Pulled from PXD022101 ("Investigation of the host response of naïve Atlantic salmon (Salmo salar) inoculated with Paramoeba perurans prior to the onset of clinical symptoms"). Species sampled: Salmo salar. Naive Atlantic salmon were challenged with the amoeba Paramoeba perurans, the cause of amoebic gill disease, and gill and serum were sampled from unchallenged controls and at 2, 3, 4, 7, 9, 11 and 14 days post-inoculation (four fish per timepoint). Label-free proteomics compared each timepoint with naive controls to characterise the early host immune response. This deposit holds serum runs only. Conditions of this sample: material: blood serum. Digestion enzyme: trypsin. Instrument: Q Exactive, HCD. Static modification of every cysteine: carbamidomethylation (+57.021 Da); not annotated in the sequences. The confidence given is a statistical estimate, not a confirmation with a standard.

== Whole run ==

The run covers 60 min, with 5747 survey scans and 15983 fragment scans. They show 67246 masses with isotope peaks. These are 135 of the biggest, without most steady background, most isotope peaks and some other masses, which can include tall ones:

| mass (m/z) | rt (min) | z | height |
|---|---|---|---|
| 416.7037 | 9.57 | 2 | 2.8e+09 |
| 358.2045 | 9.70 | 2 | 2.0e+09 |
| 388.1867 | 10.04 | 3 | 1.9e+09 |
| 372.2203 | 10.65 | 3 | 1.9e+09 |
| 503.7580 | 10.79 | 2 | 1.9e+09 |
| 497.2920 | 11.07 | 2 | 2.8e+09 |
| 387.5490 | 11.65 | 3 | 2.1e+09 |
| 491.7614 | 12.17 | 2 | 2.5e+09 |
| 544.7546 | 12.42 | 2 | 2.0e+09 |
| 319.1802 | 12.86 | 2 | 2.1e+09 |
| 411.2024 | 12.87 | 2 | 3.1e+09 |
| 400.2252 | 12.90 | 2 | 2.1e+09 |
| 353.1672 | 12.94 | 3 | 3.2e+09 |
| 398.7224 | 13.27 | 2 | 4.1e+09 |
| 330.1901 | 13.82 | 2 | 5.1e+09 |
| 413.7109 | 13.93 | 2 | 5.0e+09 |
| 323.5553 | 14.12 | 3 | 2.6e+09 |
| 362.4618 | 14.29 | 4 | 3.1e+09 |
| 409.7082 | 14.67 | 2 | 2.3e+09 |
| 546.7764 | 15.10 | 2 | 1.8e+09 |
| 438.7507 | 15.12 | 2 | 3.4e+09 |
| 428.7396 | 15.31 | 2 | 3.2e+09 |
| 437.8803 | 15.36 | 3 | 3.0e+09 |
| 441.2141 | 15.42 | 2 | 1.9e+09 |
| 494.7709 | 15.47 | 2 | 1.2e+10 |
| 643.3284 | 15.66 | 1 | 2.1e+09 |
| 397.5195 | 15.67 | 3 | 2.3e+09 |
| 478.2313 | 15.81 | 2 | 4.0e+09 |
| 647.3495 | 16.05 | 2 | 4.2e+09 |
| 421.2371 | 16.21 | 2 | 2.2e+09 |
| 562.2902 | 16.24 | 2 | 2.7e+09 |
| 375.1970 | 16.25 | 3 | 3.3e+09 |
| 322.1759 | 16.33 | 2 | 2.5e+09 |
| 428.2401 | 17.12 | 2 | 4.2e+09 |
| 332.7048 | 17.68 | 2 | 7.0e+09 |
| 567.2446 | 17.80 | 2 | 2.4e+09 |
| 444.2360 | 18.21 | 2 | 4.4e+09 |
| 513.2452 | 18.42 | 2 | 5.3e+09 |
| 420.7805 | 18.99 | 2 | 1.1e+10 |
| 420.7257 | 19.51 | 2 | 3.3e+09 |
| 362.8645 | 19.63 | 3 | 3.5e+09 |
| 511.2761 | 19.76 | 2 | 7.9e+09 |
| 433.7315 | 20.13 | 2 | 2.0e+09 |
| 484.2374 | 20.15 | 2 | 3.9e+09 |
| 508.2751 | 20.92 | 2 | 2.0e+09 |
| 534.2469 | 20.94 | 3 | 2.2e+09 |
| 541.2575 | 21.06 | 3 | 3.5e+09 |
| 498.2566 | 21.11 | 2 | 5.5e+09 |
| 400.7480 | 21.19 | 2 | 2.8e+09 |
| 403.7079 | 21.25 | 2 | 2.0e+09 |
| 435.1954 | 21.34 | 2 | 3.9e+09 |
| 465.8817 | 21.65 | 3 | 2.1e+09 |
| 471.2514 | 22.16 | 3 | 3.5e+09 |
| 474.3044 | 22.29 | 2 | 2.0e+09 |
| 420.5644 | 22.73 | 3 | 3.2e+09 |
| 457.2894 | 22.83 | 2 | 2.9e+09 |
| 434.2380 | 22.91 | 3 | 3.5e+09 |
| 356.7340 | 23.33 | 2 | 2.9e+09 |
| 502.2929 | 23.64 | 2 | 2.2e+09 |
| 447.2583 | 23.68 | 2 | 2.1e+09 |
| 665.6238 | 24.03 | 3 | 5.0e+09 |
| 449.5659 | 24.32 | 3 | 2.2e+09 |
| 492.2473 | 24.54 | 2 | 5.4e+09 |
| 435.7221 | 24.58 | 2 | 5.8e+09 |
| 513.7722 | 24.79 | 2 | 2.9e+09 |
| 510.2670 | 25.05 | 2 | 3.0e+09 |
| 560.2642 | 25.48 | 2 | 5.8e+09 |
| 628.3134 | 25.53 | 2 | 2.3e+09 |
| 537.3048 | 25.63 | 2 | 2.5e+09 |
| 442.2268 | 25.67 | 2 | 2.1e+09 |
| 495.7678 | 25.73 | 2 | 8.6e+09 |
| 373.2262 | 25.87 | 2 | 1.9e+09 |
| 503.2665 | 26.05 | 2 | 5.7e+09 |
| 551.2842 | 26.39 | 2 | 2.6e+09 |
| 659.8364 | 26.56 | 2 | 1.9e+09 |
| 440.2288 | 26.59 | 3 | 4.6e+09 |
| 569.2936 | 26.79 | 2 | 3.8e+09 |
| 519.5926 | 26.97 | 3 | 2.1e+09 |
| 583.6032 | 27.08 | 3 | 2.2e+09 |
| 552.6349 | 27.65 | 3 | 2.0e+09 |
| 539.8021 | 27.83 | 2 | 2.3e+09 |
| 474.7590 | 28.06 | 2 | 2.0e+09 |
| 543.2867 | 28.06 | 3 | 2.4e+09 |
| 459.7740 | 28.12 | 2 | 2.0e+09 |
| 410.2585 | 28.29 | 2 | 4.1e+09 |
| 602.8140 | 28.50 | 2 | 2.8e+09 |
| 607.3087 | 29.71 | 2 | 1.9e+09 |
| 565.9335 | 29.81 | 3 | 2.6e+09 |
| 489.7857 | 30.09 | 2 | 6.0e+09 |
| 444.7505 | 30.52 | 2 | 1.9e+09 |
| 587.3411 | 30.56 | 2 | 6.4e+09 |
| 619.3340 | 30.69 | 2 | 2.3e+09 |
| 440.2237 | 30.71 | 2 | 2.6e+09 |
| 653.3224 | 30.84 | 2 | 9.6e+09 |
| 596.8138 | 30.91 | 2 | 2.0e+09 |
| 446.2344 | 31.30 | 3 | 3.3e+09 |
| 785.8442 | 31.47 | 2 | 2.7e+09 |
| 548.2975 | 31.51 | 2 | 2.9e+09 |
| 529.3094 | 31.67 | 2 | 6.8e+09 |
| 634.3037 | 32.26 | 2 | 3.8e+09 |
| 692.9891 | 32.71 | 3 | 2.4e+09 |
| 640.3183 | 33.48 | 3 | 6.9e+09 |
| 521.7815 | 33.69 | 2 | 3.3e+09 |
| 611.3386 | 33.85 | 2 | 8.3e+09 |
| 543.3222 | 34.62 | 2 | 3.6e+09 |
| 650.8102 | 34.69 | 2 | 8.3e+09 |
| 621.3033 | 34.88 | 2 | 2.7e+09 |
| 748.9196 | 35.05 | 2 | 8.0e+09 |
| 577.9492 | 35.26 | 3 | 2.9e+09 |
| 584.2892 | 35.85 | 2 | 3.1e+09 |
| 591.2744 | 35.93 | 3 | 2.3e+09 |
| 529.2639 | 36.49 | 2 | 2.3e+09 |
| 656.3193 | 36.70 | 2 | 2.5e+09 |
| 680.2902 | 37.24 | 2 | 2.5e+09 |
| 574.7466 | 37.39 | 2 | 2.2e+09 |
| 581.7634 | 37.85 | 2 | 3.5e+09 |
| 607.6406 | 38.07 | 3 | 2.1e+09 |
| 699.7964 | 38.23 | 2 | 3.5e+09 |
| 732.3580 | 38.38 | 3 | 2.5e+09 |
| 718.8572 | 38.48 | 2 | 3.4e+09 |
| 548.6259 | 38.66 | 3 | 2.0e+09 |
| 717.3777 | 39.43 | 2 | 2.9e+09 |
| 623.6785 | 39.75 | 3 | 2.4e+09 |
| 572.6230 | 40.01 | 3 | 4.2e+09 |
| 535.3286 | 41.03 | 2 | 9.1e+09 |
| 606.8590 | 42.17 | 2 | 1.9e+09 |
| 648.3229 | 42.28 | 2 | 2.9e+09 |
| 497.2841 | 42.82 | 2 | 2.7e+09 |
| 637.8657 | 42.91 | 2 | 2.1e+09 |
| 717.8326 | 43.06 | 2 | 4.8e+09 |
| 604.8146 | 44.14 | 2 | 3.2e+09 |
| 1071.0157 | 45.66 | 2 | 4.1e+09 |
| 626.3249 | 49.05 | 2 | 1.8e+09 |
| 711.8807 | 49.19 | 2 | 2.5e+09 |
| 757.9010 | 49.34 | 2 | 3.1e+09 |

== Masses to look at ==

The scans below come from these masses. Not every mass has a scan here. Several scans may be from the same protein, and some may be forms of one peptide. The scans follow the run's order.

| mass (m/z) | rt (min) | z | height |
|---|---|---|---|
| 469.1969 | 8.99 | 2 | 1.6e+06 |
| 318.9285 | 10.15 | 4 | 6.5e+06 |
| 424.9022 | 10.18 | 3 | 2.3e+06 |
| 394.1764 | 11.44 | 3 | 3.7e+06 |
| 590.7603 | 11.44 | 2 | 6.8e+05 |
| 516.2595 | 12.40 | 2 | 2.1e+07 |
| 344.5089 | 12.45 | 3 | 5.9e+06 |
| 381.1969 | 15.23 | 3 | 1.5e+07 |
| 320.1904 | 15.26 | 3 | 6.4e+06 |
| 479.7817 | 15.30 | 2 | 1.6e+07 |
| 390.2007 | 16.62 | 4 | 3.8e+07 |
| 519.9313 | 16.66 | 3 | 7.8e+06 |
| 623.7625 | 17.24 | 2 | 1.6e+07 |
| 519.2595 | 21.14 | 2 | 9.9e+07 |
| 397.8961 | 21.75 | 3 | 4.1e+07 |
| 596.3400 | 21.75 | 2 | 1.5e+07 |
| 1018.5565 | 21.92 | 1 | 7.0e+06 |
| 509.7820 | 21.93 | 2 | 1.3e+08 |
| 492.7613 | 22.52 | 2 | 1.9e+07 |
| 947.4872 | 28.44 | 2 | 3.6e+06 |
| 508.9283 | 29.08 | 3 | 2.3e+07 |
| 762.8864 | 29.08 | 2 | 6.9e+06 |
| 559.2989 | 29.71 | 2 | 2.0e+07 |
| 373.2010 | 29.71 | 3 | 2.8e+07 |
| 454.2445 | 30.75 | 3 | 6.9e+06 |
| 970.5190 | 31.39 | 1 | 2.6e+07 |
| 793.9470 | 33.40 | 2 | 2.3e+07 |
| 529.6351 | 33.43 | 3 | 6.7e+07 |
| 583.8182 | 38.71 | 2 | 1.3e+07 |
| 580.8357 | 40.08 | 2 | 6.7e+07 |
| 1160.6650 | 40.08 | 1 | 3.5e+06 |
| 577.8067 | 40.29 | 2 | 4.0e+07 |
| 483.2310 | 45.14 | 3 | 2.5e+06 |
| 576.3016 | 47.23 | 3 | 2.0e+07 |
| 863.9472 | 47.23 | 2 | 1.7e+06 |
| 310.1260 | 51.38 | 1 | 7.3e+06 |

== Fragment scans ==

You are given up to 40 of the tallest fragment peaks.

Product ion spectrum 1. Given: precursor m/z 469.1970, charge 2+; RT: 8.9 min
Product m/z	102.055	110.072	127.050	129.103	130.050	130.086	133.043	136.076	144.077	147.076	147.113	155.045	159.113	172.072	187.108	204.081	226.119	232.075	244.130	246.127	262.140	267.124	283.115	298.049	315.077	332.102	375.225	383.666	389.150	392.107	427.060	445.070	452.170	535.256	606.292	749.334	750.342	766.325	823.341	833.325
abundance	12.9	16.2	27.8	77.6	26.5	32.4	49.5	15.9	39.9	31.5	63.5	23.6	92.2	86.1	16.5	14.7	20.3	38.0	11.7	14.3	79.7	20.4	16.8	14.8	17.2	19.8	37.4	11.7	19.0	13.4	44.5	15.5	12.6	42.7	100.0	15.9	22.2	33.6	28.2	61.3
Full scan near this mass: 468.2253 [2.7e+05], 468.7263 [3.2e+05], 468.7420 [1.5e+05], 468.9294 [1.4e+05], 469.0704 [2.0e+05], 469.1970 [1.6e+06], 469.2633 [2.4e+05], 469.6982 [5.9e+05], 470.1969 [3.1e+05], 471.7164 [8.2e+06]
Peaks accounted for: y1-H2O 129.10, y1-NH3 130.09, imm(C(cam)) 133.04, a2 144.08, y1 147.11, b2-NH3 155.05, b2 172.07, int. CA-CO 204.08, int. CA 232.08, y2-H2O 244.13, y2 262.14, b3-NH3 315.08, b3 332.10, y3 375.23, y6²⁺ 383.67, int. CID 389.15, int. CAC 392.11, y4 535.26, y5 606.29, y6 766.33, y7 823.34
Match: NGCACIDK (almost certain, 99%)

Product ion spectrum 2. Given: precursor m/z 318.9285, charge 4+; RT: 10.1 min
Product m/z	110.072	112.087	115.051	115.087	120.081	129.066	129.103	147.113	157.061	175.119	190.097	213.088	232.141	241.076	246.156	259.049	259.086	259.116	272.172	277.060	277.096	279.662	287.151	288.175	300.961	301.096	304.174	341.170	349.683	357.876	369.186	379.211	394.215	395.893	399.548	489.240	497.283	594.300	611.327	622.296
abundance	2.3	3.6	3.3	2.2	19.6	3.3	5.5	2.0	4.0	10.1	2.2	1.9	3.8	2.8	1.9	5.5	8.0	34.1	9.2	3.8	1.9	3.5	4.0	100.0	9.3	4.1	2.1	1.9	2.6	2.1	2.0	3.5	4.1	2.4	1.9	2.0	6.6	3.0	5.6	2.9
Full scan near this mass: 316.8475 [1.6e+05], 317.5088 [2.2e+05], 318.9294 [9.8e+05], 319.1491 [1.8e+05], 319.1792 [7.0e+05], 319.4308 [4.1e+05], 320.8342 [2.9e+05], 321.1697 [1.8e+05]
Peaks accounted for: imm(R-NH3) 112.09, imm(F) 120.08, y1 175.12, int. PD 213.09, y2 272.17, y4-NH3²⁺ 279.66, y4²⁺ 288.18, b6-NH3²⁺ 341.17, b6²⁺ 349.68, y8³⁺ 357.88, int. RPD 369.19, y6²⁺ 394.22, y9³⁺ 395.89, int. KRPD 497.28
Match: SNKRPDFRPR (almost certain, 99%)

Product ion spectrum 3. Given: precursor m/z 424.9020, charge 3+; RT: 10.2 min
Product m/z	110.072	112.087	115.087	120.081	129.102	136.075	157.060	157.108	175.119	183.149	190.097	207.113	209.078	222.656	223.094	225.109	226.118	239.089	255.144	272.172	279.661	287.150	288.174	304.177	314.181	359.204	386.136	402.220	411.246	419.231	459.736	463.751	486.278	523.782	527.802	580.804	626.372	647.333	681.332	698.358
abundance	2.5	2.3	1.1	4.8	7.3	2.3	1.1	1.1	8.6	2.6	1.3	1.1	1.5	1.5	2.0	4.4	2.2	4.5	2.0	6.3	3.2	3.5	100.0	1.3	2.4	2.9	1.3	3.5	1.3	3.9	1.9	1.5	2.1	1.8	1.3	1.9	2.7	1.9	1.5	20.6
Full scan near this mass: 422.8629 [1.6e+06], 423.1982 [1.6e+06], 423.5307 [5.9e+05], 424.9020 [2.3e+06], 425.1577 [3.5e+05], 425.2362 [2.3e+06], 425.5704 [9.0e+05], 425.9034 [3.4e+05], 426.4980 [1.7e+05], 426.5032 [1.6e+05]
The same neutral mass as scan 2, at another charge and at about the same time. The peaks in common include that scan's y1, y2 and y4²⁺.
Peaks accounted for: imm(R-NH3) 112.09, imm(F) 120.08, y1-H2O 157.11, y1 175.12, y2-NH3 255.14, y2 272.17, y4-NH3²⁺ 279.66, y4²⁺ 288.17, int. FR 304.18, y3-NH3 411.25, prec-NH3³⁺ 419.23, y7-NH3²⁺ 463.75, b4 486.28, y8-NH3²⁺ 527.80, b6-NH3 681.33, b6 698.36
Match: SNKRPDFRPR (highly likely, 90%)

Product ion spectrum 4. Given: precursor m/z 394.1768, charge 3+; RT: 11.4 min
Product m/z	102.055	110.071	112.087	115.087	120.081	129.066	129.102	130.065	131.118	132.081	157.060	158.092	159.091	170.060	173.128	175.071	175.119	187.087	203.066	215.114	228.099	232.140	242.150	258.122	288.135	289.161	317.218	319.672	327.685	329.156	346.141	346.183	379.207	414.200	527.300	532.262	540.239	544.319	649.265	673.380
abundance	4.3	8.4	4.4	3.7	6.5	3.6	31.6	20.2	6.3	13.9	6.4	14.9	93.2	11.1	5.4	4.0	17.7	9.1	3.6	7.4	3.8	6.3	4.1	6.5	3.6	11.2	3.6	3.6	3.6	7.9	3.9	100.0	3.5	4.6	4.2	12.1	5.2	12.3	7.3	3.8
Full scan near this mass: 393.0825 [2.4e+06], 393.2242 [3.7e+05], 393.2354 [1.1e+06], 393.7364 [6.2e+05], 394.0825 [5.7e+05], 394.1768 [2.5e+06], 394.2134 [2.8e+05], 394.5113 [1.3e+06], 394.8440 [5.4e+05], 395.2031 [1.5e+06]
Peaks accounted for: imm(R-NH3) 112.09, y1-NH3 158.09, imm(W) 159.09, a2 175.07, y1 175.12, b2 203.07, y2-NH3 215.11, y2 232.14, y5-NH3²⁺ 258.12, int. TW 288.14, y3 289.16, y4-NH3 329.16, y4 346.18, y5 532.26, b6 649.27
Match: SDKGCTWGGGR (almost certain, 99%)

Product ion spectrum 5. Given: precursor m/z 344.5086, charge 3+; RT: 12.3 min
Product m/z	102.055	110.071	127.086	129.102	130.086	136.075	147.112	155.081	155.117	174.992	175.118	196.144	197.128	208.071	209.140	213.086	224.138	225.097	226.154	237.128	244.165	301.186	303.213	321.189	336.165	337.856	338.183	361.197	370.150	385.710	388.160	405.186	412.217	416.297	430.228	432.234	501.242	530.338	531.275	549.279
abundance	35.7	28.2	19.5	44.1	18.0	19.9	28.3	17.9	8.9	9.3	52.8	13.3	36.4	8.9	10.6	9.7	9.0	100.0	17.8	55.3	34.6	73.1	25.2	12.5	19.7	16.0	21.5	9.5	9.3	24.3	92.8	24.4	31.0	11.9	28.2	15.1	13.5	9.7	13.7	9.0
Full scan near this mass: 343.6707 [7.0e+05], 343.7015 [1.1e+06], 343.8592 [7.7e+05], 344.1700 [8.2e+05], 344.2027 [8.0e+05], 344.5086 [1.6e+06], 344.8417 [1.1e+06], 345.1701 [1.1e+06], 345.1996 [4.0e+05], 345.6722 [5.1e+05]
Peaks accounted for: imm(E) 102.06, imm(H) 110.07, int. GP-CO 127.09, y1-H2O 129.10, y1-NH3 130.09, imm(Y) 136.08, y1 147.11, int. GP 155.08, b2 225.10, y2-H2O 226.15, y2 244.17, y3 301.19, b3-H2O 370.15, b3 388.16, y4-H2O 412.22, y4 430.23, b4 501.24, y5 531.28
Match: SHYITEGPK (almost certain, 99%)

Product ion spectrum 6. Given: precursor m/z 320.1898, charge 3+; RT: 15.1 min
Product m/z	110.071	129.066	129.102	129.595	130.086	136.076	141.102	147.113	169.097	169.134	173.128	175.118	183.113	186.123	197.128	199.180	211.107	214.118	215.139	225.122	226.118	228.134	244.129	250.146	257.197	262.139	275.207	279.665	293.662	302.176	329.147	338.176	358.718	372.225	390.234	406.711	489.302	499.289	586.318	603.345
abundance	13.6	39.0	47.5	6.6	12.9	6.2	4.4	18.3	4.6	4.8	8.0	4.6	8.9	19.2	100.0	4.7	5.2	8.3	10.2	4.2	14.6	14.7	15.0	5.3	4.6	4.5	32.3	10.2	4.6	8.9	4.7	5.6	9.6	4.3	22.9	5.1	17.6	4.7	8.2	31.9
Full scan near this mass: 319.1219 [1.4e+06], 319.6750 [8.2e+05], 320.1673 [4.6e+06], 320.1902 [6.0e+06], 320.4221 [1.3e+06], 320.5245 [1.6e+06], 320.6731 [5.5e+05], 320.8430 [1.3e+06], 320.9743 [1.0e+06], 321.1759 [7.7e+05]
Peaks accounted for: y1-H2O 129.10, y2-NH3²⁺ 129.60, y1-NH3 130.09, y1 147.11, a2 215.14, b2-H2O 225.12, y2-H2O 257.20, y2 275.21, y5-NH3²⁺ 293.66, y5²⁺ 302.18, int. NVD 329.15, y6²⁺ 358.72, y3-H2O 372.23, y3 390.23, y4 489.30, y5-NH3 586.32, y5 603.35
Match: EIINVDKK (almost certain, 99%)

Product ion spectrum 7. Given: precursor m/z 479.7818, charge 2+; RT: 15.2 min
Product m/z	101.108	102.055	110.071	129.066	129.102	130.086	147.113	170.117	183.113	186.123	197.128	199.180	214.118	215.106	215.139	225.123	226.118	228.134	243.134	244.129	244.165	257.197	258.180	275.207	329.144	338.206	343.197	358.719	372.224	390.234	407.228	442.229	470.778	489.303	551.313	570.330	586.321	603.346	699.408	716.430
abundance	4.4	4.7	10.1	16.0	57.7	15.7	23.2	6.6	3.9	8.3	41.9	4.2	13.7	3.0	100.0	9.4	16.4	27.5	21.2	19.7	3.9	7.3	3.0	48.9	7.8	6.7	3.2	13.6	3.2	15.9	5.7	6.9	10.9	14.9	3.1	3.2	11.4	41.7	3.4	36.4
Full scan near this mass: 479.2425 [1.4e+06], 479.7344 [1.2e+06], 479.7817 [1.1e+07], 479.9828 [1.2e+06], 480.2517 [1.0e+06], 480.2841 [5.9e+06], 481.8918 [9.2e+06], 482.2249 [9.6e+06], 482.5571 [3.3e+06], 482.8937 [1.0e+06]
The same neutral mass as scan 6, at another charge and at about the same time. The peaks in common include that scan's y1, y2, y3, y4, y5 and y6²⁺.
Peaks accounted for: imm(K) 101.11, a1 102.06, y1-H2O 129.10, y1-NH3 130.09, y1 147.11, int. NV-CO 186.12, int. NV 214.12, a2 215.14, b2-H2O 225.12, int. IN 228.13, b2 243.13, int. DK 244.13, y2-H2O 257.20, y2-NH3 258.18, y2 275.21, int. NVD 329.14, b3-H2O 338.21, int. VDK 343.20, y6²⁺ 358.72, y3-H2O 372.22, y3 390.23, int. INVD 442.23, prec-H2O²⁺ 470.78, y4 489.30, b5-H2O 551.31, y5-NH3 586.32, y5 603.35, y6-NH3 699.41, y6 716.43
Match: EIINVDKK (almost certain, 99%)

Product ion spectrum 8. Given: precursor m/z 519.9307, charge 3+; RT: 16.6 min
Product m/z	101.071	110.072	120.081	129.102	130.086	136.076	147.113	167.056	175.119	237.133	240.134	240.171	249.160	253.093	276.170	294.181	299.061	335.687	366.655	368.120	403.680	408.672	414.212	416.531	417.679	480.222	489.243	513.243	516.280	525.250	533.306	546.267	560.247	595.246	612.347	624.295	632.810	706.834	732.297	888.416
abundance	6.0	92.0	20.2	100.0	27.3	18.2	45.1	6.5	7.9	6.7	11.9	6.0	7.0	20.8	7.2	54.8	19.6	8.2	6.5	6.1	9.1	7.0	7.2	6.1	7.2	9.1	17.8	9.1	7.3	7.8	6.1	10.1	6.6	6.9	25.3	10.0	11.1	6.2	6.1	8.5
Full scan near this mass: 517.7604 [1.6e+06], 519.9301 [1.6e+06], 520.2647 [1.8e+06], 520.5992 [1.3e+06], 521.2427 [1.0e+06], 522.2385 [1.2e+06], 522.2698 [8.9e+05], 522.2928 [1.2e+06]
Peaks accounted for: imm(Q) 101.07, imm(H) 110.07, b2-H2O²⁺ 120.08, y1-H2O 129.10, y1-NH3 130.09, imm(Y) 136.08, y1 147.11, int. HV 237.13, b2-NH3 240.13, int. DH 253.09, y2-H2O 276.17, y2 294.18, b5²⁺ 335.69, int. DHD 368.12, int. YLH 414.21, int. HVQD 480.22, y8²⁺ 513.24, b4-NH3 516.28, b4 533.31, y4 546.27, b10-NH3²⁺ 624.30, b10²⁺ 632.81, y11-NH3²⁺ 706.83, y7 888.42
Match: KQYLHVQDHDFK (highly likely, 90%)

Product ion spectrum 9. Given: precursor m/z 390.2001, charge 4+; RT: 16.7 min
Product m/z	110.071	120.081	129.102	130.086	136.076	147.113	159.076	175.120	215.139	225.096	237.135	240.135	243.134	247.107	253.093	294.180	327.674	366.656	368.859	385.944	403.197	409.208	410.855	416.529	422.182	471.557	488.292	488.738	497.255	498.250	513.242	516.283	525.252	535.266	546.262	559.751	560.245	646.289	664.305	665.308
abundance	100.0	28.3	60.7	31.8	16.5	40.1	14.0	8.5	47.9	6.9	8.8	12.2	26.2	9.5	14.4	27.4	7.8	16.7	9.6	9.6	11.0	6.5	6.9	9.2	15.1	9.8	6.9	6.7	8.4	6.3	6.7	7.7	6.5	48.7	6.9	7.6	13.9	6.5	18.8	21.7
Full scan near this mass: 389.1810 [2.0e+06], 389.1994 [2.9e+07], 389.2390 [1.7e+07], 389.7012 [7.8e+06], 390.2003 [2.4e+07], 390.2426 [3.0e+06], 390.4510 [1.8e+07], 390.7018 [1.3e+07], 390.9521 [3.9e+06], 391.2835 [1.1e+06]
The same neutral mass as scan 8, in a different charge state and at about the same time. The peaks in common include scan 8's y1, y2, y4 and y8²⁺.
Peaks accounted for: imm(H) 110.07, b2-H2O²⁺ 120.08, y1-H2O 129.10, y1-NH3 130.09, imm(Y) 136.08, y1 147.11, int. DH-CO 225.10, int. HV 237.14, b2-NH3 240.14, int. DH 253.09, y2 294.18, prec-NH3⁴⁺ 385.94, b3-NH3 403.20, y3 409.21, b8-NH3²⁺ 498.25, y8²⁺ 513.24, b4-NH3 516.28, y4 546.26
Match: KQYLHVQDHDFK (highly likely, 90%)

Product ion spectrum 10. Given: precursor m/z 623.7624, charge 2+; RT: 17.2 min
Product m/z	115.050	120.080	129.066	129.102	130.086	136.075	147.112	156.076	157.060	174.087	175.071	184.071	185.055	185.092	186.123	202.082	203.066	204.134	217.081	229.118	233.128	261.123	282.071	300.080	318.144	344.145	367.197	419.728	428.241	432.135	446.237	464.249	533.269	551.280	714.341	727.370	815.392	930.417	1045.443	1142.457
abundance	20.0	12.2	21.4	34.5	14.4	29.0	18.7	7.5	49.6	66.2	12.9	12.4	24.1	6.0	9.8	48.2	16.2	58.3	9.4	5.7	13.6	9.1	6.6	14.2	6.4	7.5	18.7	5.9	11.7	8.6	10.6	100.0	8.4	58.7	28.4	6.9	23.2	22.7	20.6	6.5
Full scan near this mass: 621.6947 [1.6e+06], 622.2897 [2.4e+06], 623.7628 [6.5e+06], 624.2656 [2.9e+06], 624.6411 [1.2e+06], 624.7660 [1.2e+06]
Peaks accounted for: y1-H2O 129.10, y1-NH3 130.09, imm(Y) 136.08, y1 147.11, a2 174.09, int. SD-CO 175.07, b2-H2O 184.07, b2-NH3 185.06, int. SP 185.09, y2-H2O 186.12, b2 202.08, int. SD 203.07, y2 204.13, int. DT 217.08, int. PY-CO 233.13, int. PY 261.12, b3-NH3 300.08, int. PYG 318.14, y3 367.20, b4 432.14, y4-H2O 446.24, y4 464.25, y5-H2O 533.27, y5 551.28, y6 714.34, y7 815.39, y8 930.42, y9 1045.44
Match: NSDDTYSPYGK (almost certain, 99%)

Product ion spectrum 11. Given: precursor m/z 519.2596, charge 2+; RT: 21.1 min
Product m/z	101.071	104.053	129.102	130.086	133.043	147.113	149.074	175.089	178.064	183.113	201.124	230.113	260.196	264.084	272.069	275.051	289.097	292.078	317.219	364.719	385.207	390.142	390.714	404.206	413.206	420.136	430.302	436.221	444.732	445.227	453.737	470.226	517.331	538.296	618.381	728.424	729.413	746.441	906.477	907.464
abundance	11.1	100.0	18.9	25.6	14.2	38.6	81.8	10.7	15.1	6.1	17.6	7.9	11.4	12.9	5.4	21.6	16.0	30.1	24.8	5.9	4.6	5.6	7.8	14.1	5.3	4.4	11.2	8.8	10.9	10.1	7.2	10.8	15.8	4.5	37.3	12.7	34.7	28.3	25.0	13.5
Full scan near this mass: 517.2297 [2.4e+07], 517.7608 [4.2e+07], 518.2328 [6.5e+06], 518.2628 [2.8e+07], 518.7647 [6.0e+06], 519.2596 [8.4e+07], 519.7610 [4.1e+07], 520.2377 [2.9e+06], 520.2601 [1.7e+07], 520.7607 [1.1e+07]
Peaks accounted for: imm(Q) 101.07, imm(M) 104.05, y1-H2O 129.10, y1-NH3 130.09, imm(C(cam)) 133.04, y1 147.11, int. SL-H2O 183.11, int. SL 201.12, int. QT 230.11, y2 260.20, a2 264.08, int. CQ 289.10, b2 292.08, y3 317.22, y7-H2O²⁺ 364.72, int. CQT 390.14, b3 420.14, y4 430.30, y8-H2O²⁺ 444.73, y8-NH3²⁺ 445.23, y8²⁺ 453.74, y5 517.33, y6 618.38, y7-H2O 728.42, y7-NH3 729.41, y7 746.44, y8 906.48
Match: MCQTSLGLK (almost certain, 99%)

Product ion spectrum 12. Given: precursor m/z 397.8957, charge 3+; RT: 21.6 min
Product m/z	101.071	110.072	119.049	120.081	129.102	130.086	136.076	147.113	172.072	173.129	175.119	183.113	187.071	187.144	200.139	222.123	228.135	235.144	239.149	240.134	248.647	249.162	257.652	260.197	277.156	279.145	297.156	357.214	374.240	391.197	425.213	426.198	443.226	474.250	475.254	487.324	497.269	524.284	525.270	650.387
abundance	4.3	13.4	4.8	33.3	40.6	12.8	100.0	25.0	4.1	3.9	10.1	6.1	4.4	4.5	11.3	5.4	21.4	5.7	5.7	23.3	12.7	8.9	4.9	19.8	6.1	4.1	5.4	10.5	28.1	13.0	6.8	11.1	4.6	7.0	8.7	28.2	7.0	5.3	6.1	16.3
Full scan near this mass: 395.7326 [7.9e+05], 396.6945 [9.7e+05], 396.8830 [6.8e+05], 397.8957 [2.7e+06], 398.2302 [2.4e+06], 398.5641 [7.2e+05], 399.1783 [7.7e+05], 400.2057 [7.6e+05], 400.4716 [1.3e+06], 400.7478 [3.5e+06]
Peaks accounted for: a1 101.07, b2-H2O²⁺ 120.08, y1-H2O 129.10, y1-NH3 130.09, imm(Y) 136.08, y1 147.11, int. GE 187.07, int. IN-CO 200.14, int. IN 228.14, b2-H2O 239.15, b2-NH3 240.13, y2 260.20, int. YI 277.16, b3-NH3 297.16, y3-NH3 357.21, y3 374.24, int. YIN 391.20, b4-H2O 425.21, b4-NH3 426.20, b4 443.23, y4 487.32, b5-H2O 524.28, b5-NH3 525.27, y5 650.39
Match: QKGEVYINLK (almost certain, 99%)

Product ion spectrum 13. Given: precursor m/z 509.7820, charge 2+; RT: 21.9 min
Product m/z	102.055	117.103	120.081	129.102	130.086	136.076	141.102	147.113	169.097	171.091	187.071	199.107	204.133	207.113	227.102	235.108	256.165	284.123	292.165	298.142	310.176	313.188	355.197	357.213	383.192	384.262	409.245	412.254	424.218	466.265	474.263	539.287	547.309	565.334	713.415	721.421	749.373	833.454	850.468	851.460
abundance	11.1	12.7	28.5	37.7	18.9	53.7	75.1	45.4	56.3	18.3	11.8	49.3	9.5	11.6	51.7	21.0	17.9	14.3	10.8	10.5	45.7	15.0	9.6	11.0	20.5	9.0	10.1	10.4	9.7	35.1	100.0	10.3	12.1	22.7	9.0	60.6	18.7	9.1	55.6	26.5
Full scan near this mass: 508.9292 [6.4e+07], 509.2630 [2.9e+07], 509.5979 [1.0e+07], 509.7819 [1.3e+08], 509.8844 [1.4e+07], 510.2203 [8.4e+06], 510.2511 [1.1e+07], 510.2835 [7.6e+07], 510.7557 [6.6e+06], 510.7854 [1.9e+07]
Peaks accounted for: imm(E) 102.06, y1-H2O 129.10, y1-NH3 130.09, imm(Y) 136.08, a2 141.10, y1 147.11, b2 169.10, int. EG 187.07, int. PE-CO 199.11, int. PE 227.10, int. GVV 256.17, int. PEG 284.12, y2-H2O 292.17, b3 298.14, y2 310.18, int. GVVG 313.19, int. PEGV 383.19, y3 409.25, y4 466.27, y9²⁺ 474.26, y5 565.33, y7 721.42, y8 850.47
Match: APEGVVGVYK (almost certain, 99%)

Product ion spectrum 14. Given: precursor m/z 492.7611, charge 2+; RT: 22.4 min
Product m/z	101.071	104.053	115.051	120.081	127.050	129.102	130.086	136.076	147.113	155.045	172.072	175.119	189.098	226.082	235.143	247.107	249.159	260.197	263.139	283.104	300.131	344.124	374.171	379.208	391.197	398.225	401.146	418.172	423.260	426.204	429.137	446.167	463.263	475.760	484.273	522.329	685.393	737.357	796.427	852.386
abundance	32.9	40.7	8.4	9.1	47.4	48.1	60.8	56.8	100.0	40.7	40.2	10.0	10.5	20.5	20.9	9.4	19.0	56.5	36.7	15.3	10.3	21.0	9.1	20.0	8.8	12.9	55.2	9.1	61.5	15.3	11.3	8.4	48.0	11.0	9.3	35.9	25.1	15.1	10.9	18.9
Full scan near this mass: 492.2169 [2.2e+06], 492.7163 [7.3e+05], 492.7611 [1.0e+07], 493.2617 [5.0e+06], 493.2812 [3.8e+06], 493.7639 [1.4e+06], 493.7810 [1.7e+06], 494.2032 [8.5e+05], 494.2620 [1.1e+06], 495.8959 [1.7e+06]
Peaks accounted for: imm(Q) 101.07, y1-H2O 129.10, y1-NH3 130.09, imm(Y) 136.08, y1 147.11, b2-NH3 155.05, b2 172.07, int. YV-CO 235.14, y2 260.20, int. YV 263.14, b3-NH3 283.10, b3 300.13, int. QYV 391.20, y3 423.26, int. YVY 426.20, b4-NH3 446.17, y4 522.33, y5 685.39, y6-NH3 796.43
Match: GNQYVYLK (almost certain, 99%)

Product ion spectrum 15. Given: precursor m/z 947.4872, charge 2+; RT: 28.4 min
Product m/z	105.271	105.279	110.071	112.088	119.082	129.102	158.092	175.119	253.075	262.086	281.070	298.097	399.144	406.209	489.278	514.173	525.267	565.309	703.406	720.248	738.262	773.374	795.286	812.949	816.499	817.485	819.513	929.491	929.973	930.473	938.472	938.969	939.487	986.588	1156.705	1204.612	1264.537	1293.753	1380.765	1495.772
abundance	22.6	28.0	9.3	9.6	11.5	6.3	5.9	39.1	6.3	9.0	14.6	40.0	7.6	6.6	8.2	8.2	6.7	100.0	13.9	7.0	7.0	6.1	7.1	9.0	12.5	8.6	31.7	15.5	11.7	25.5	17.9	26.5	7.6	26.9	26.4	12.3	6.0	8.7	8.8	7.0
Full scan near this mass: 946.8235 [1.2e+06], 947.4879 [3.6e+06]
Peaks accounted for: imm(H) 110.07, imm(R-NH3) 112.09, y1-NH3 158.09, y1 175.12, b2 298.10, b3 399.14, y4 489.28, b4 514.17, y6 703.41, b6-H2O 720.25, b6 738.26, b7 795.29, y7 816.50, prec-H2O²⁺ 938.47, prec-NH3²⁺ 938.97, y9 986.59, y11 1156.71, y12 1293.75
Match: CHTDSHGIAVITINTVR (almost certain, 99%)

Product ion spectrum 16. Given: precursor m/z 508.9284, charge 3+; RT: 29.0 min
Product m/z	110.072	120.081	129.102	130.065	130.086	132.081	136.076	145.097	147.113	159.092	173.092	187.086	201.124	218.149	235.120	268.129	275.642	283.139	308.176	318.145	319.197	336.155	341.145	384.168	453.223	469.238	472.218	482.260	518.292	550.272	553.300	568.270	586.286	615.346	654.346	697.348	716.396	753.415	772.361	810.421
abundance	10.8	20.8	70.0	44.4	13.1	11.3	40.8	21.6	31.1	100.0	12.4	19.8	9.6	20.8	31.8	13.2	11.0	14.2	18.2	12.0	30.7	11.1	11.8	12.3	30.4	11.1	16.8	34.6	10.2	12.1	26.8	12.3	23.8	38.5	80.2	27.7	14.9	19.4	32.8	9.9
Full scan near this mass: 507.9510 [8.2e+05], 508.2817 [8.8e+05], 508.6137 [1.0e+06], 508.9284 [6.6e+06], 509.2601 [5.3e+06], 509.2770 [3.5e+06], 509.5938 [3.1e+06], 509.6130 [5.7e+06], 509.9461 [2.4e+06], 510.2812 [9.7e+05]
Peaks accounted for: y1-H2O 129.10, y1-NH3 130.09, imm(Y) 136.08, int. TA-CO 145.10, y1 147.11, imm(W) 159.09, int. TA 173.09, y2-NH3 201.12, y2 218.15, b3-H2O 283.14, int. TAY-H2O 318.15, y3 319.20, int. TAY 336.16, int. PSTW 472.22, y4 482.26, y5 553.30, b6-H2O 568.27, b6 586.29, y6 654.35, y7 753.42, b7 772.36
Match: DGKPSTWVTAYTAK (almost certain, 99%)
Probably mixed in: PHAFPFLTPDQKK [z=3] - b2 235.12, b4 453.22, y4 518.29, y5 615.35, b6 697.35, y6 716.40

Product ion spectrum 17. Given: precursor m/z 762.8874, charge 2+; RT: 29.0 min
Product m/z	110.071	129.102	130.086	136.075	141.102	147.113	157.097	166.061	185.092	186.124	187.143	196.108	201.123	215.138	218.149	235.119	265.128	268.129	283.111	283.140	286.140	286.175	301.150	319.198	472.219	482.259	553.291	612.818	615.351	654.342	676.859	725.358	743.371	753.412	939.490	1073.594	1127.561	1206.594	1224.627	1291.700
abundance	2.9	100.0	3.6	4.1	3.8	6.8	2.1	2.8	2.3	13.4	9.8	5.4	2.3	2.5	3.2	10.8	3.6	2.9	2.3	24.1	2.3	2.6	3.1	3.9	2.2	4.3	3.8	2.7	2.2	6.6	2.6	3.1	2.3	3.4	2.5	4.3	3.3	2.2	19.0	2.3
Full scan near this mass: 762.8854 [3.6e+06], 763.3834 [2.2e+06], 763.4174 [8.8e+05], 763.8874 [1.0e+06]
The same neutral mass as scan 16, in a different charge state and at about the same time. Recurring here: that scan's y1, y2, y3, y4, y5, y6 and y7.
Peaks accounted for: y1-H2O 129.10, y1-NH3 130.09, imm(Y) 136.08, y1 147.11, y2-NH3 201.12, y2 218.15, int. PST-H2O 268.13, b3-H2O 283.14, int. PST 286.14, b3 301.15, y3 319.20, int. PSTW 472.22, y4 482.26, y5 553.29, y11²⁺ 612.82, y6 654.34, y12²⁺ 676.86, y7 753.41, y8 939.49, y10 1127.56, b11 1206.59, y11 1224.63
Match: DGKPSTWVTAYTAK (almost certain, 99%)

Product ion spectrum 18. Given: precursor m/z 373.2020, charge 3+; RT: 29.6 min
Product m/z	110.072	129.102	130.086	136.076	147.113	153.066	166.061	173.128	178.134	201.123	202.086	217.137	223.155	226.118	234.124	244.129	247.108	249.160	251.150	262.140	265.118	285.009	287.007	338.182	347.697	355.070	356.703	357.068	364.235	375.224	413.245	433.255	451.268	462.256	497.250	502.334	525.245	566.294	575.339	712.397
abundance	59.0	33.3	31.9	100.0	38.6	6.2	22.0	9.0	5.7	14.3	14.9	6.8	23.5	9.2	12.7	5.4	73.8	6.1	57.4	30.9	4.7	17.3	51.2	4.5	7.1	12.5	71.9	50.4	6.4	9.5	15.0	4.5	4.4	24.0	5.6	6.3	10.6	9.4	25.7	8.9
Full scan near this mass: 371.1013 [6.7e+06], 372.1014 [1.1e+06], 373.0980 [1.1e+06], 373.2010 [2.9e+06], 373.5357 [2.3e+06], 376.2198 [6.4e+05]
Peaks accounted for: imm(H) 110.07, y1-H2O 129.10, y1-NH3 130.09, imm(Y) 136.08, y1 147.11, int. LS-CO 173.13, int. LS 201.12, int. IH-CO 223.16, y2-H2O 244.13, int. IH 251.15, y2 262.14, a2 265.12, int. HLS 338.18, y6-H2O²⁺ 347.70, y6²⁺ 356.70, int. IHL 364.24, y3 375.22, y7²⁺ 413.25, int. IHLS 451.27, y4 462.26, b4-H2O 525.25, y5 575.34, y6 712.40
Match: EYIHLSLDK (almost certain, 99%)

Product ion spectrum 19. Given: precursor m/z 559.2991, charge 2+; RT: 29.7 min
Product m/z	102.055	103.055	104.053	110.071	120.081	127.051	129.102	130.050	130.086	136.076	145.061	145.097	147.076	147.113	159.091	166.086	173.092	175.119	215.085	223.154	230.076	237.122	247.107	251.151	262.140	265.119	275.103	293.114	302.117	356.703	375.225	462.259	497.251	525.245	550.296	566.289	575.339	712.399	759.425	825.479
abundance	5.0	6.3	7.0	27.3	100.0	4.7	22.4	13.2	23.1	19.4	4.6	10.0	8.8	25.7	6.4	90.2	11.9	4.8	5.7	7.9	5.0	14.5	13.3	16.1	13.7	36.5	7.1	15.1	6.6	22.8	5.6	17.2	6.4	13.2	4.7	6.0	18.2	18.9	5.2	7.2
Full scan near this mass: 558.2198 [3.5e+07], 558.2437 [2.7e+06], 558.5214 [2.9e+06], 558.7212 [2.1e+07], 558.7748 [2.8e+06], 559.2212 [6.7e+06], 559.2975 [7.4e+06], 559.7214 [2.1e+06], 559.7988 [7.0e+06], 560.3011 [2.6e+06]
The same neutral mass as scan 18, at another charge and at about the same time. Shared peaks include scan 18's y1, y2, y3, y4, y5, y6 and y6²⁺.
Peaks accounted for: a1 102.06, imm(H) 110.07, y1-H2O 129.10, y1-NH3 130.09, imm(Y) 136.08, y1 147.11, int. IH-CO 223.15, int. IH 251.15, y2 262.14, a2 265.12, b2-H2O 275.10, b2 293.11, y6²⁺ 356.70, y3 375.23, y4 462.26, b4-H2O 525.25, prec-H2O²⁺ 550.30, y5 575.34, y6 712.40, y7 825.48
Match: EYIHLSLDK (almost certain, 99%)

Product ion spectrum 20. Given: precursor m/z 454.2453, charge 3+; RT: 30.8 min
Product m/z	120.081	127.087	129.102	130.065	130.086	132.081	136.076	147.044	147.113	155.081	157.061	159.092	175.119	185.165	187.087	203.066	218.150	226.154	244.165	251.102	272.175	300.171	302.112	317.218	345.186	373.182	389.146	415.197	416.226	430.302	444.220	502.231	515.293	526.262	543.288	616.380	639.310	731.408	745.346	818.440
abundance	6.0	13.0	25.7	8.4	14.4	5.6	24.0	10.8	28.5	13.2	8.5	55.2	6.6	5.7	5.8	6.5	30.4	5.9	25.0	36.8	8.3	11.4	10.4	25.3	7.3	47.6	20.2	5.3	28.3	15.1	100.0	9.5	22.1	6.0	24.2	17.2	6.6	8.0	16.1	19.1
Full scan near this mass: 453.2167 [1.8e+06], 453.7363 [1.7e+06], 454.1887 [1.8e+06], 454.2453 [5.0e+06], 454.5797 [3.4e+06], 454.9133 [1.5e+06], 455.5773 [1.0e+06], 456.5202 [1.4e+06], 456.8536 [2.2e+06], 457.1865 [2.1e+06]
Peaks accounted for: y1-H2O 129.10, y1-NH3 130.09, y1 147.11, imm(W) 159.09, int. SD 203.07, y2 218.15, int. WL-CO 272.18, int. WL 300.17, int. DW 302.11, y3 317.22, a3 345.19, b3 373.18, int. SDW 389.15, int. DWL 415.20, a4 416.23, y4 430.30, b4 444.22, int. SDWL 502.23, a5 515.29, b5-NH3 526.26, b5 543.29, y5 616.38, y6 731.41, b7 745.35, y7 818.44
Match: RSEAVSDWLVAK (almost certain, 99%)

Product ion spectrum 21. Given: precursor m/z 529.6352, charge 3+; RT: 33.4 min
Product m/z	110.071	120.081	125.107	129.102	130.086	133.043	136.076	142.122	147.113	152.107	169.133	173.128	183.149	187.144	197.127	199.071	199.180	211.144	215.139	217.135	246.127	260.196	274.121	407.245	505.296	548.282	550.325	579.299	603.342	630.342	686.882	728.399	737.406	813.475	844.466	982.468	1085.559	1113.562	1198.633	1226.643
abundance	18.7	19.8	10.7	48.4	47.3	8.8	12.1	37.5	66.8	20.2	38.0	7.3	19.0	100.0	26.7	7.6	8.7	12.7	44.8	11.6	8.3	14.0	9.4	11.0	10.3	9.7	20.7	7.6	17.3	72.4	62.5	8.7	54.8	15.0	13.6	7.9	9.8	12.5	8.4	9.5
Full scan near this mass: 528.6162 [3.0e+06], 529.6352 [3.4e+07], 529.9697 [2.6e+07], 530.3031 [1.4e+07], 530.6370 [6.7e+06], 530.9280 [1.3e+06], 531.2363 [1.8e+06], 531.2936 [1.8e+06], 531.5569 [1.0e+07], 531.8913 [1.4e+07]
Peaks accounted for: y1-H2O 129.10, y1-NH3 130.09, imm(C(cam)) 133.04, y1 147.11, int. PL-CO 183.15, a2 187.14, b2-H2O 197.13, int. PL 211.14, b2 215.14, int. IC-CO 246.13, y2 260.20, int. IC 274.12, y5 505.30, y10²⁺ 550.33, y11²⁺ 630.34, y12²⁺ 686.88, y13-H2O²⁺ 728.40, y13²⁺ 737.41
Match: LTICVRPLEGTSIK (almost certain, 99%)

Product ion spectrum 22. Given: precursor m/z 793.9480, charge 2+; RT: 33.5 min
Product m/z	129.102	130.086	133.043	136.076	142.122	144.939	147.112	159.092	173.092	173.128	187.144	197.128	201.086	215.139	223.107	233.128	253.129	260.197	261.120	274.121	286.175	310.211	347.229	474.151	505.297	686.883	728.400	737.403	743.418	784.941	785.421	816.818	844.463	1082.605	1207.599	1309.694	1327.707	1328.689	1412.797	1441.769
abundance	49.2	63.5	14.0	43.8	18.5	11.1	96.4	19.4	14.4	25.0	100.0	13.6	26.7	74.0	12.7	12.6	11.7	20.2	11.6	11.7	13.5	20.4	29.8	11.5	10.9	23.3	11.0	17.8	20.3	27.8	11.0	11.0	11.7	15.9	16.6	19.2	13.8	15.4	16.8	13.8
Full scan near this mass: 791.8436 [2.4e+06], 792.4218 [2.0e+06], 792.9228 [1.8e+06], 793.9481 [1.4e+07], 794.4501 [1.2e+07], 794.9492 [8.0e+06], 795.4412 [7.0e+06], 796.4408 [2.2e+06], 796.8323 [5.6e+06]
The same neutral mass as scan 21, in a different charge state and at about the same time. The peaks in common include that scan's b2, y1, y2, y5, y12²⁺ and y13²⁺.
Peaks accounted for: y1-H2O 129.10, y1-NH3 130.09, imm(C(cam)) 133.04, y1 147.11, a2 187.14, b2-H2O 197.13, b2 215.14, y2 260.20, int. IC 274.12, b3-H2O 310.21, y3 347.23, y5 505.30, y12²⁺ 686.88, y13-H2O²⁺ 728.40, y13²⁺ 737.40, b6 743.42, prec-H2O²⁺ 784.94, prec-NH3²⁺ 785.42, y8 844.46, b9 1082.61, b12-H2O 1309.69, b12 1327.71
Match: LTICVRPLEGTSIK (almost certain, 99%)

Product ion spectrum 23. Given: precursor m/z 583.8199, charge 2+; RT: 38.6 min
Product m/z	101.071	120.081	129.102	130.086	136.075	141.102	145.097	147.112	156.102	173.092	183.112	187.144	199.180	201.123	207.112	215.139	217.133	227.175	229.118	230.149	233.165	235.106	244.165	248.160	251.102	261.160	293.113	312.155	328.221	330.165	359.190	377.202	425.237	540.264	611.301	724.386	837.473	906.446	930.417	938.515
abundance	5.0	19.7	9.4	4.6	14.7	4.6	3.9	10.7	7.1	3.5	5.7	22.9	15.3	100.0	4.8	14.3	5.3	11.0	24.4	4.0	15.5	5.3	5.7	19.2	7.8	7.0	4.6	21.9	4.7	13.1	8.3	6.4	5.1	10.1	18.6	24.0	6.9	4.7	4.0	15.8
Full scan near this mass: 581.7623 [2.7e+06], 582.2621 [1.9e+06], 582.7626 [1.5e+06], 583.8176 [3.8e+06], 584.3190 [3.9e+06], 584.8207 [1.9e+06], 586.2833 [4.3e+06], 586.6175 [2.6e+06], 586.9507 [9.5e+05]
Peaks accounted for: y1-H2O 129.10, y1-NH3 130.09, imm(Y) 136.08, y1 147.11, int. IT-CO 187.14, int. LL-CO 199.18, a2 201.12, int. AY-CO 207.11, int. IT 215.14, int. LL 227.18, b2 229.12, y2-H2O 230.15, int. AY 235.11, y2 248.16, int. YE 293.11, b3-H2O 312.16, int. ITL 328.22, b3 330.17, y3-H2O 359.19, y3 377.20, b4-H2O 425.24, y4 540.26, y5 611.30, y6 724.39, y7 837.47, y8 938.52
Match: DITLLAYETK (almost certain, 99%)

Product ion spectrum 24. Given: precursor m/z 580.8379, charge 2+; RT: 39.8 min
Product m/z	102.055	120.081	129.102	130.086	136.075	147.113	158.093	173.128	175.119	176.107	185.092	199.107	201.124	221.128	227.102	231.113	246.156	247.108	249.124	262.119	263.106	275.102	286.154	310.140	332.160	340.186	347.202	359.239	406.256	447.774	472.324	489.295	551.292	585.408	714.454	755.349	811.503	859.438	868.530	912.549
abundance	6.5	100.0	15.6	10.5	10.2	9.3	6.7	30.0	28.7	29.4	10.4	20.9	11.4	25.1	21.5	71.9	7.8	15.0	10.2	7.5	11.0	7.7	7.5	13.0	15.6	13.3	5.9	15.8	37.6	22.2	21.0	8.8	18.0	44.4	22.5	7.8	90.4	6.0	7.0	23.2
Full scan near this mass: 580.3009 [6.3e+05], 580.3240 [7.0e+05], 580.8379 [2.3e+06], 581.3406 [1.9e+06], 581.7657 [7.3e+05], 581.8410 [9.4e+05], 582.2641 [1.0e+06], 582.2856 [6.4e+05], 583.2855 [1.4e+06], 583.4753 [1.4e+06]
Peaks accounted for: imm(E) 102.06, imm(F) 120.08, y1-NH3 158.09, y1 175.12, int. TP 199.11, a2 221.13, int. PE 227.10, b2-H2O 231.11, y2 246.16, b2 249.12, b3-H2O 332.16, int. PEL 340.19, y3 359.24, y7²⁺ 406.26, y8-H2O²⁺ 447.77, y4 472.32, y5 585.41, y6 714.45, y7 811.50, y8 912.55
Match: FTTPELILAR (almost certain, 99%)

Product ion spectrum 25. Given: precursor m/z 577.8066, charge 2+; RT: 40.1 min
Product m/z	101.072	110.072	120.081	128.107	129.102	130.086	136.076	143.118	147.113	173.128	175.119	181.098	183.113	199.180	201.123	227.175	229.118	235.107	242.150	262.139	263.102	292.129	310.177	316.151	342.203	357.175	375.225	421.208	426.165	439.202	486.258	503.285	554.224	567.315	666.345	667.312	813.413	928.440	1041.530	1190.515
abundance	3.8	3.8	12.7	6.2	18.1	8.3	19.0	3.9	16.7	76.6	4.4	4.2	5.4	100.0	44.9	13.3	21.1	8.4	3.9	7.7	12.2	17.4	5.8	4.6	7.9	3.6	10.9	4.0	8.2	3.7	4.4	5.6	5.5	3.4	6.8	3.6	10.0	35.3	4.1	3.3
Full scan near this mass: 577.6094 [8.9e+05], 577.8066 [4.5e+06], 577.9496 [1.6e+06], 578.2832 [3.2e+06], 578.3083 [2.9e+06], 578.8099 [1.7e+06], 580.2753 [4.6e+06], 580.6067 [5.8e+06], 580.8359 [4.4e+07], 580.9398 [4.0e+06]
Peaks accounted for: imm(Q) 101.07, imm(F) 120.08, y1-H2O 129.10, y1-NH3 130.09, imm(Y) 136.08, y1 147.11, a2 199.18, int. ID-CO 201.12, b2 227.18, int. ID 229.12, int. DF-CO 235.11, int. QL 242.15, y2 262.14, int. DF 263.10, int. YQ 292.13, b3 342.20, int. QLD 357.18, y3 375.23, int. DFY 426.17, y4-NH3 486.26, y4 503.29, int. DFYQ 554.22, y5 666.35, y6 813.41, y7 928.44, y8 1041.53
Match: LIDFYQLDK (almost certain, 99%)

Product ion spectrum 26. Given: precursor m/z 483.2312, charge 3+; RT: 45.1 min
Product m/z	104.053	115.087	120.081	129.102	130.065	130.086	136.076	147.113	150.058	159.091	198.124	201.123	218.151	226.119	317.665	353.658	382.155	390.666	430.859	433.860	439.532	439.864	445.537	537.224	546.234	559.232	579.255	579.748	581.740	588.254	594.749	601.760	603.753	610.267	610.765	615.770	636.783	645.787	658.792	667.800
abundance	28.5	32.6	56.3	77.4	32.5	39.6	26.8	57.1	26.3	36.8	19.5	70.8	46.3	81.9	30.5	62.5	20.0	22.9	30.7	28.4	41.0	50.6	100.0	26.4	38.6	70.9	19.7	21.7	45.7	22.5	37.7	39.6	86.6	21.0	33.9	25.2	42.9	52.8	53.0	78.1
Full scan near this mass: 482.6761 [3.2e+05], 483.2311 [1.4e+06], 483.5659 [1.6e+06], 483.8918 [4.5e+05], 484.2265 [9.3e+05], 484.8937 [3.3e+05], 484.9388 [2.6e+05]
Peaks accounted for: imm(F) 120.08, y1-H2O 129.10, y1-NH3 130.09, y1 147.11, y2-NH3 201.12, y2 218.15, y11³⁺ 445.54, y9-H2O²⁺ 546.23, y10-H2O²⁺ 610.27, y10-NH3²⁺ 610.77, y11-H2O²⁺ 658.79, y11²⁺ 667.80
Match: IPQLTDFTFEAK + a calcium ion in place of two protons (+37.947 Da) (site open) (about even, 40%)

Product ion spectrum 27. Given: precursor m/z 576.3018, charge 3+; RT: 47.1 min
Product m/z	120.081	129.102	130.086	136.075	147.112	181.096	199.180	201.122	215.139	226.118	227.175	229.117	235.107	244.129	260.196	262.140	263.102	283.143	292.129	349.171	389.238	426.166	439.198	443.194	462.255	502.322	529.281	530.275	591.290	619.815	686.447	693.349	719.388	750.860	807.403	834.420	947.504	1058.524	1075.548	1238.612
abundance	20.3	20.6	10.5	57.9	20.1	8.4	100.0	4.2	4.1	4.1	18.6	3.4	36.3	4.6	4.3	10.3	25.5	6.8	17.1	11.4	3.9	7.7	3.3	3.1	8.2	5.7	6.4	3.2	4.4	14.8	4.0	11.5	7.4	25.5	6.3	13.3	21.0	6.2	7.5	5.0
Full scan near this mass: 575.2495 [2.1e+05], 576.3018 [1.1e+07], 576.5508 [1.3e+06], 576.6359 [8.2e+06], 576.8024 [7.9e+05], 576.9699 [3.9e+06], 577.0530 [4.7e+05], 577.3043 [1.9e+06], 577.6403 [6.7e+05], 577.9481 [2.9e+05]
Against scan 25, this peptide measures about 572.28 Da heavier. Recurring here: scan 25's b2, y1 and y2. Shifted by that mass: that scan's y3 to 947.50 (y8 here), y4 to 1075.55 (y9 here), y5 to 1238.61 (y10 here).
Peaks accounted for: imm(F) 120.08, y1-H2O 129.10, y1-NH3 130.09, imm(Y) 136.08, y1 147.11, a2 199.18, int. LS 201.12, b2 227.18, int. ID 229.12, int. DF-CO 235.11, y2-H2O 244.13, y2 262.14, int. DF 263.10, int. YQ 292.13, y3 349.17, int. DFY 426.17, int. FYQ 439.20, y4 462.26, y9-H2O²⁺ 529.28, y5 591.29, y10²⁺ 619.82, y11²⁺ 693.35, y6 719.39, y12²⁺ 750.86, y13²⁺ 807.40, y7 834.42, y8 947.50, y9-NH3 1058.52, y9 1075.55, y10 1238.61
Match: LIDFYQLDKELSDK (almost certain, 99%)

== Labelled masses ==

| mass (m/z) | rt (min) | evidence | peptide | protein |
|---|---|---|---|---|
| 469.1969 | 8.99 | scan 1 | NGCACIDK | Complement C3 (A0A1S3LZ12) |
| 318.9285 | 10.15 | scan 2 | SNKRPDFRPR | Complement C3 (A0A1S3LZ12) |
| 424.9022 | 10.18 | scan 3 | SNKRPDFRPR | Complement C3 (A0A1S3LZ12) |
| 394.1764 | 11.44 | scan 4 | SDKGCTWGGGR | Complement C3 (A0A1S3LZ12) |
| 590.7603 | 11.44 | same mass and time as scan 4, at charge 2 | SDKGCTWGGGR | Complement C3 (A0A1S3LZ12) |
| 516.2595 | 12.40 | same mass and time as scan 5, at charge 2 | SHYITEGPK | Complement C3 (A0A1S3LZ12) |
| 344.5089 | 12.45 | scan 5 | SHYITEGPK | Complement C3 (A0A1S3LZ12) |
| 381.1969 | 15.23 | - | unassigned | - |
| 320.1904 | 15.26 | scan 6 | EIINVDKK | Complement C3 (A0A1S3LZ12) |
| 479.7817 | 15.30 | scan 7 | EIINVDKK | Complement C3 (A0A1S3LZ12) |
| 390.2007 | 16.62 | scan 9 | KQYLHVQDHDFK | Complement C3 (A0A1S3LZ12) |
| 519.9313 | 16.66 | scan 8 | KQYLHVQDHDFK | Complement C3 (A0A1S3LZ12) |
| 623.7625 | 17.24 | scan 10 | NSDDTYSPYGK | Complement C3 (A0A1S3LZ12) |
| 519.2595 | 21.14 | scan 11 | MCQTSLGLK | Complement C3 (A0A1S3LZ12) |
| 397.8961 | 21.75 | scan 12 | QKGEVYINLK | Complement C3 (A0A1S3LZ12) |
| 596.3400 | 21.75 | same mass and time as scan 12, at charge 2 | QKGEVYINLK | Complement C3 (A0A1S3LZ12) |
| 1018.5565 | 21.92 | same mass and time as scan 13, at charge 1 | APEGVVGVYK | Complement C3 (A0A1S3LZ12) |
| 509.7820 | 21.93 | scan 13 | APEGVVGVYK | Complement C3 (A0A1S3LZ12) |
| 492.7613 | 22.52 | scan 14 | GNQYVYLK | Complement C3 (A0A1S3LZ12) |
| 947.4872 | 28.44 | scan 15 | CHTDSHGIAVITINTVR | Complement C3 (A0A1S3LZ12) |
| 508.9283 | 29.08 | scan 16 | DGKPSTWVTAYTAK | Complement C3 (A0A1S3LZ12) |
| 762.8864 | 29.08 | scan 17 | DGKPSTWVTAYTAK | Complement C3 (A0A1S3LZ12) |
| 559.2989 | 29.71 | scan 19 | EYIHLSLDK | Complement C3 (A0A1S3LZ12) |
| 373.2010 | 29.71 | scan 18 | EYIHLSLDK | Complement C3 (A0A1S3LZ12) |
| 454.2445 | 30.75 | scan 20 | RSEAVSDWLVAK | Complement C3 (A0A1S3LZ12) |
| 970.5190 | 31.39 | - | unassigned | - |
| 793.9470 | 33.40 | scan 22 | LTICVRPLEGTSIK | Complement C3 (A0A1S3LZ12) |
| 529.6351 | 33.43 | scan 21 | LTICVRPLEGTSIK | Complement C3 (A0A1S3LZ12) |
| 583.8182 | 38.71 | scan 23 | DITLLAYETK | Complement C3 (A0A1S3LZ12) |
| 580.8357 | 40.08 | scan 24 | FTTPELILAR | Complement C3 (A0A1S3LZ12) |
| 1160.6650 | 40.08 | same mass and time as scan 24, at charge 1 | FTTPELILAR | Complement C3 (A0A1S3LZ12) |
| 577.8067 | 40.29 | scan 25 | LIDFYQLDK | Complement C3 (A0A1S3LZ12) |
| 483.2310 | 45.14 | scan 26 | IPQLTDFTFEAK plus a calcium ion in place of two protons (+37.947 Da), site not determined (only a guess) | Complement C3 (A0A1S3LZ12), if the peptide is right |
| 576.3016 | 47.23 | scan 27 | LIDFYQLDKELSDK | Complement C3 (A0A1S3LZ12) |
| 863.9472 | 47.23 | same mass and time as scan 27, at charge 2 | LIDFYQLDKELSDK | Complement C3 (A0A1S3LZ12) |
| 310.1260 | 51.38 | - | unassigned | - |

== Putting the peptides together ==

- Scans 1, 2, 3, 4, 5, 6, 7, 8, 9, 10, 11, 12, 13, 14, 15, 16, 17, 18, 19, 20, 21, 22, 23, 24, 25 and 27: 20 peptides of Complement C3 (LOC106569365, A0A1S3LZ12). These scans cover residues 95-102, 233-244, 390-406, 432-441, 445-453, 559-568, 613-623, 701-709, 728-737, 874-881, 943-952, 1045-1069, 1230-1241, 1363-1386, 1415-1428, 1498-1505 and 1579-1587 of its 1642 residues. Scan 26 may belong here too.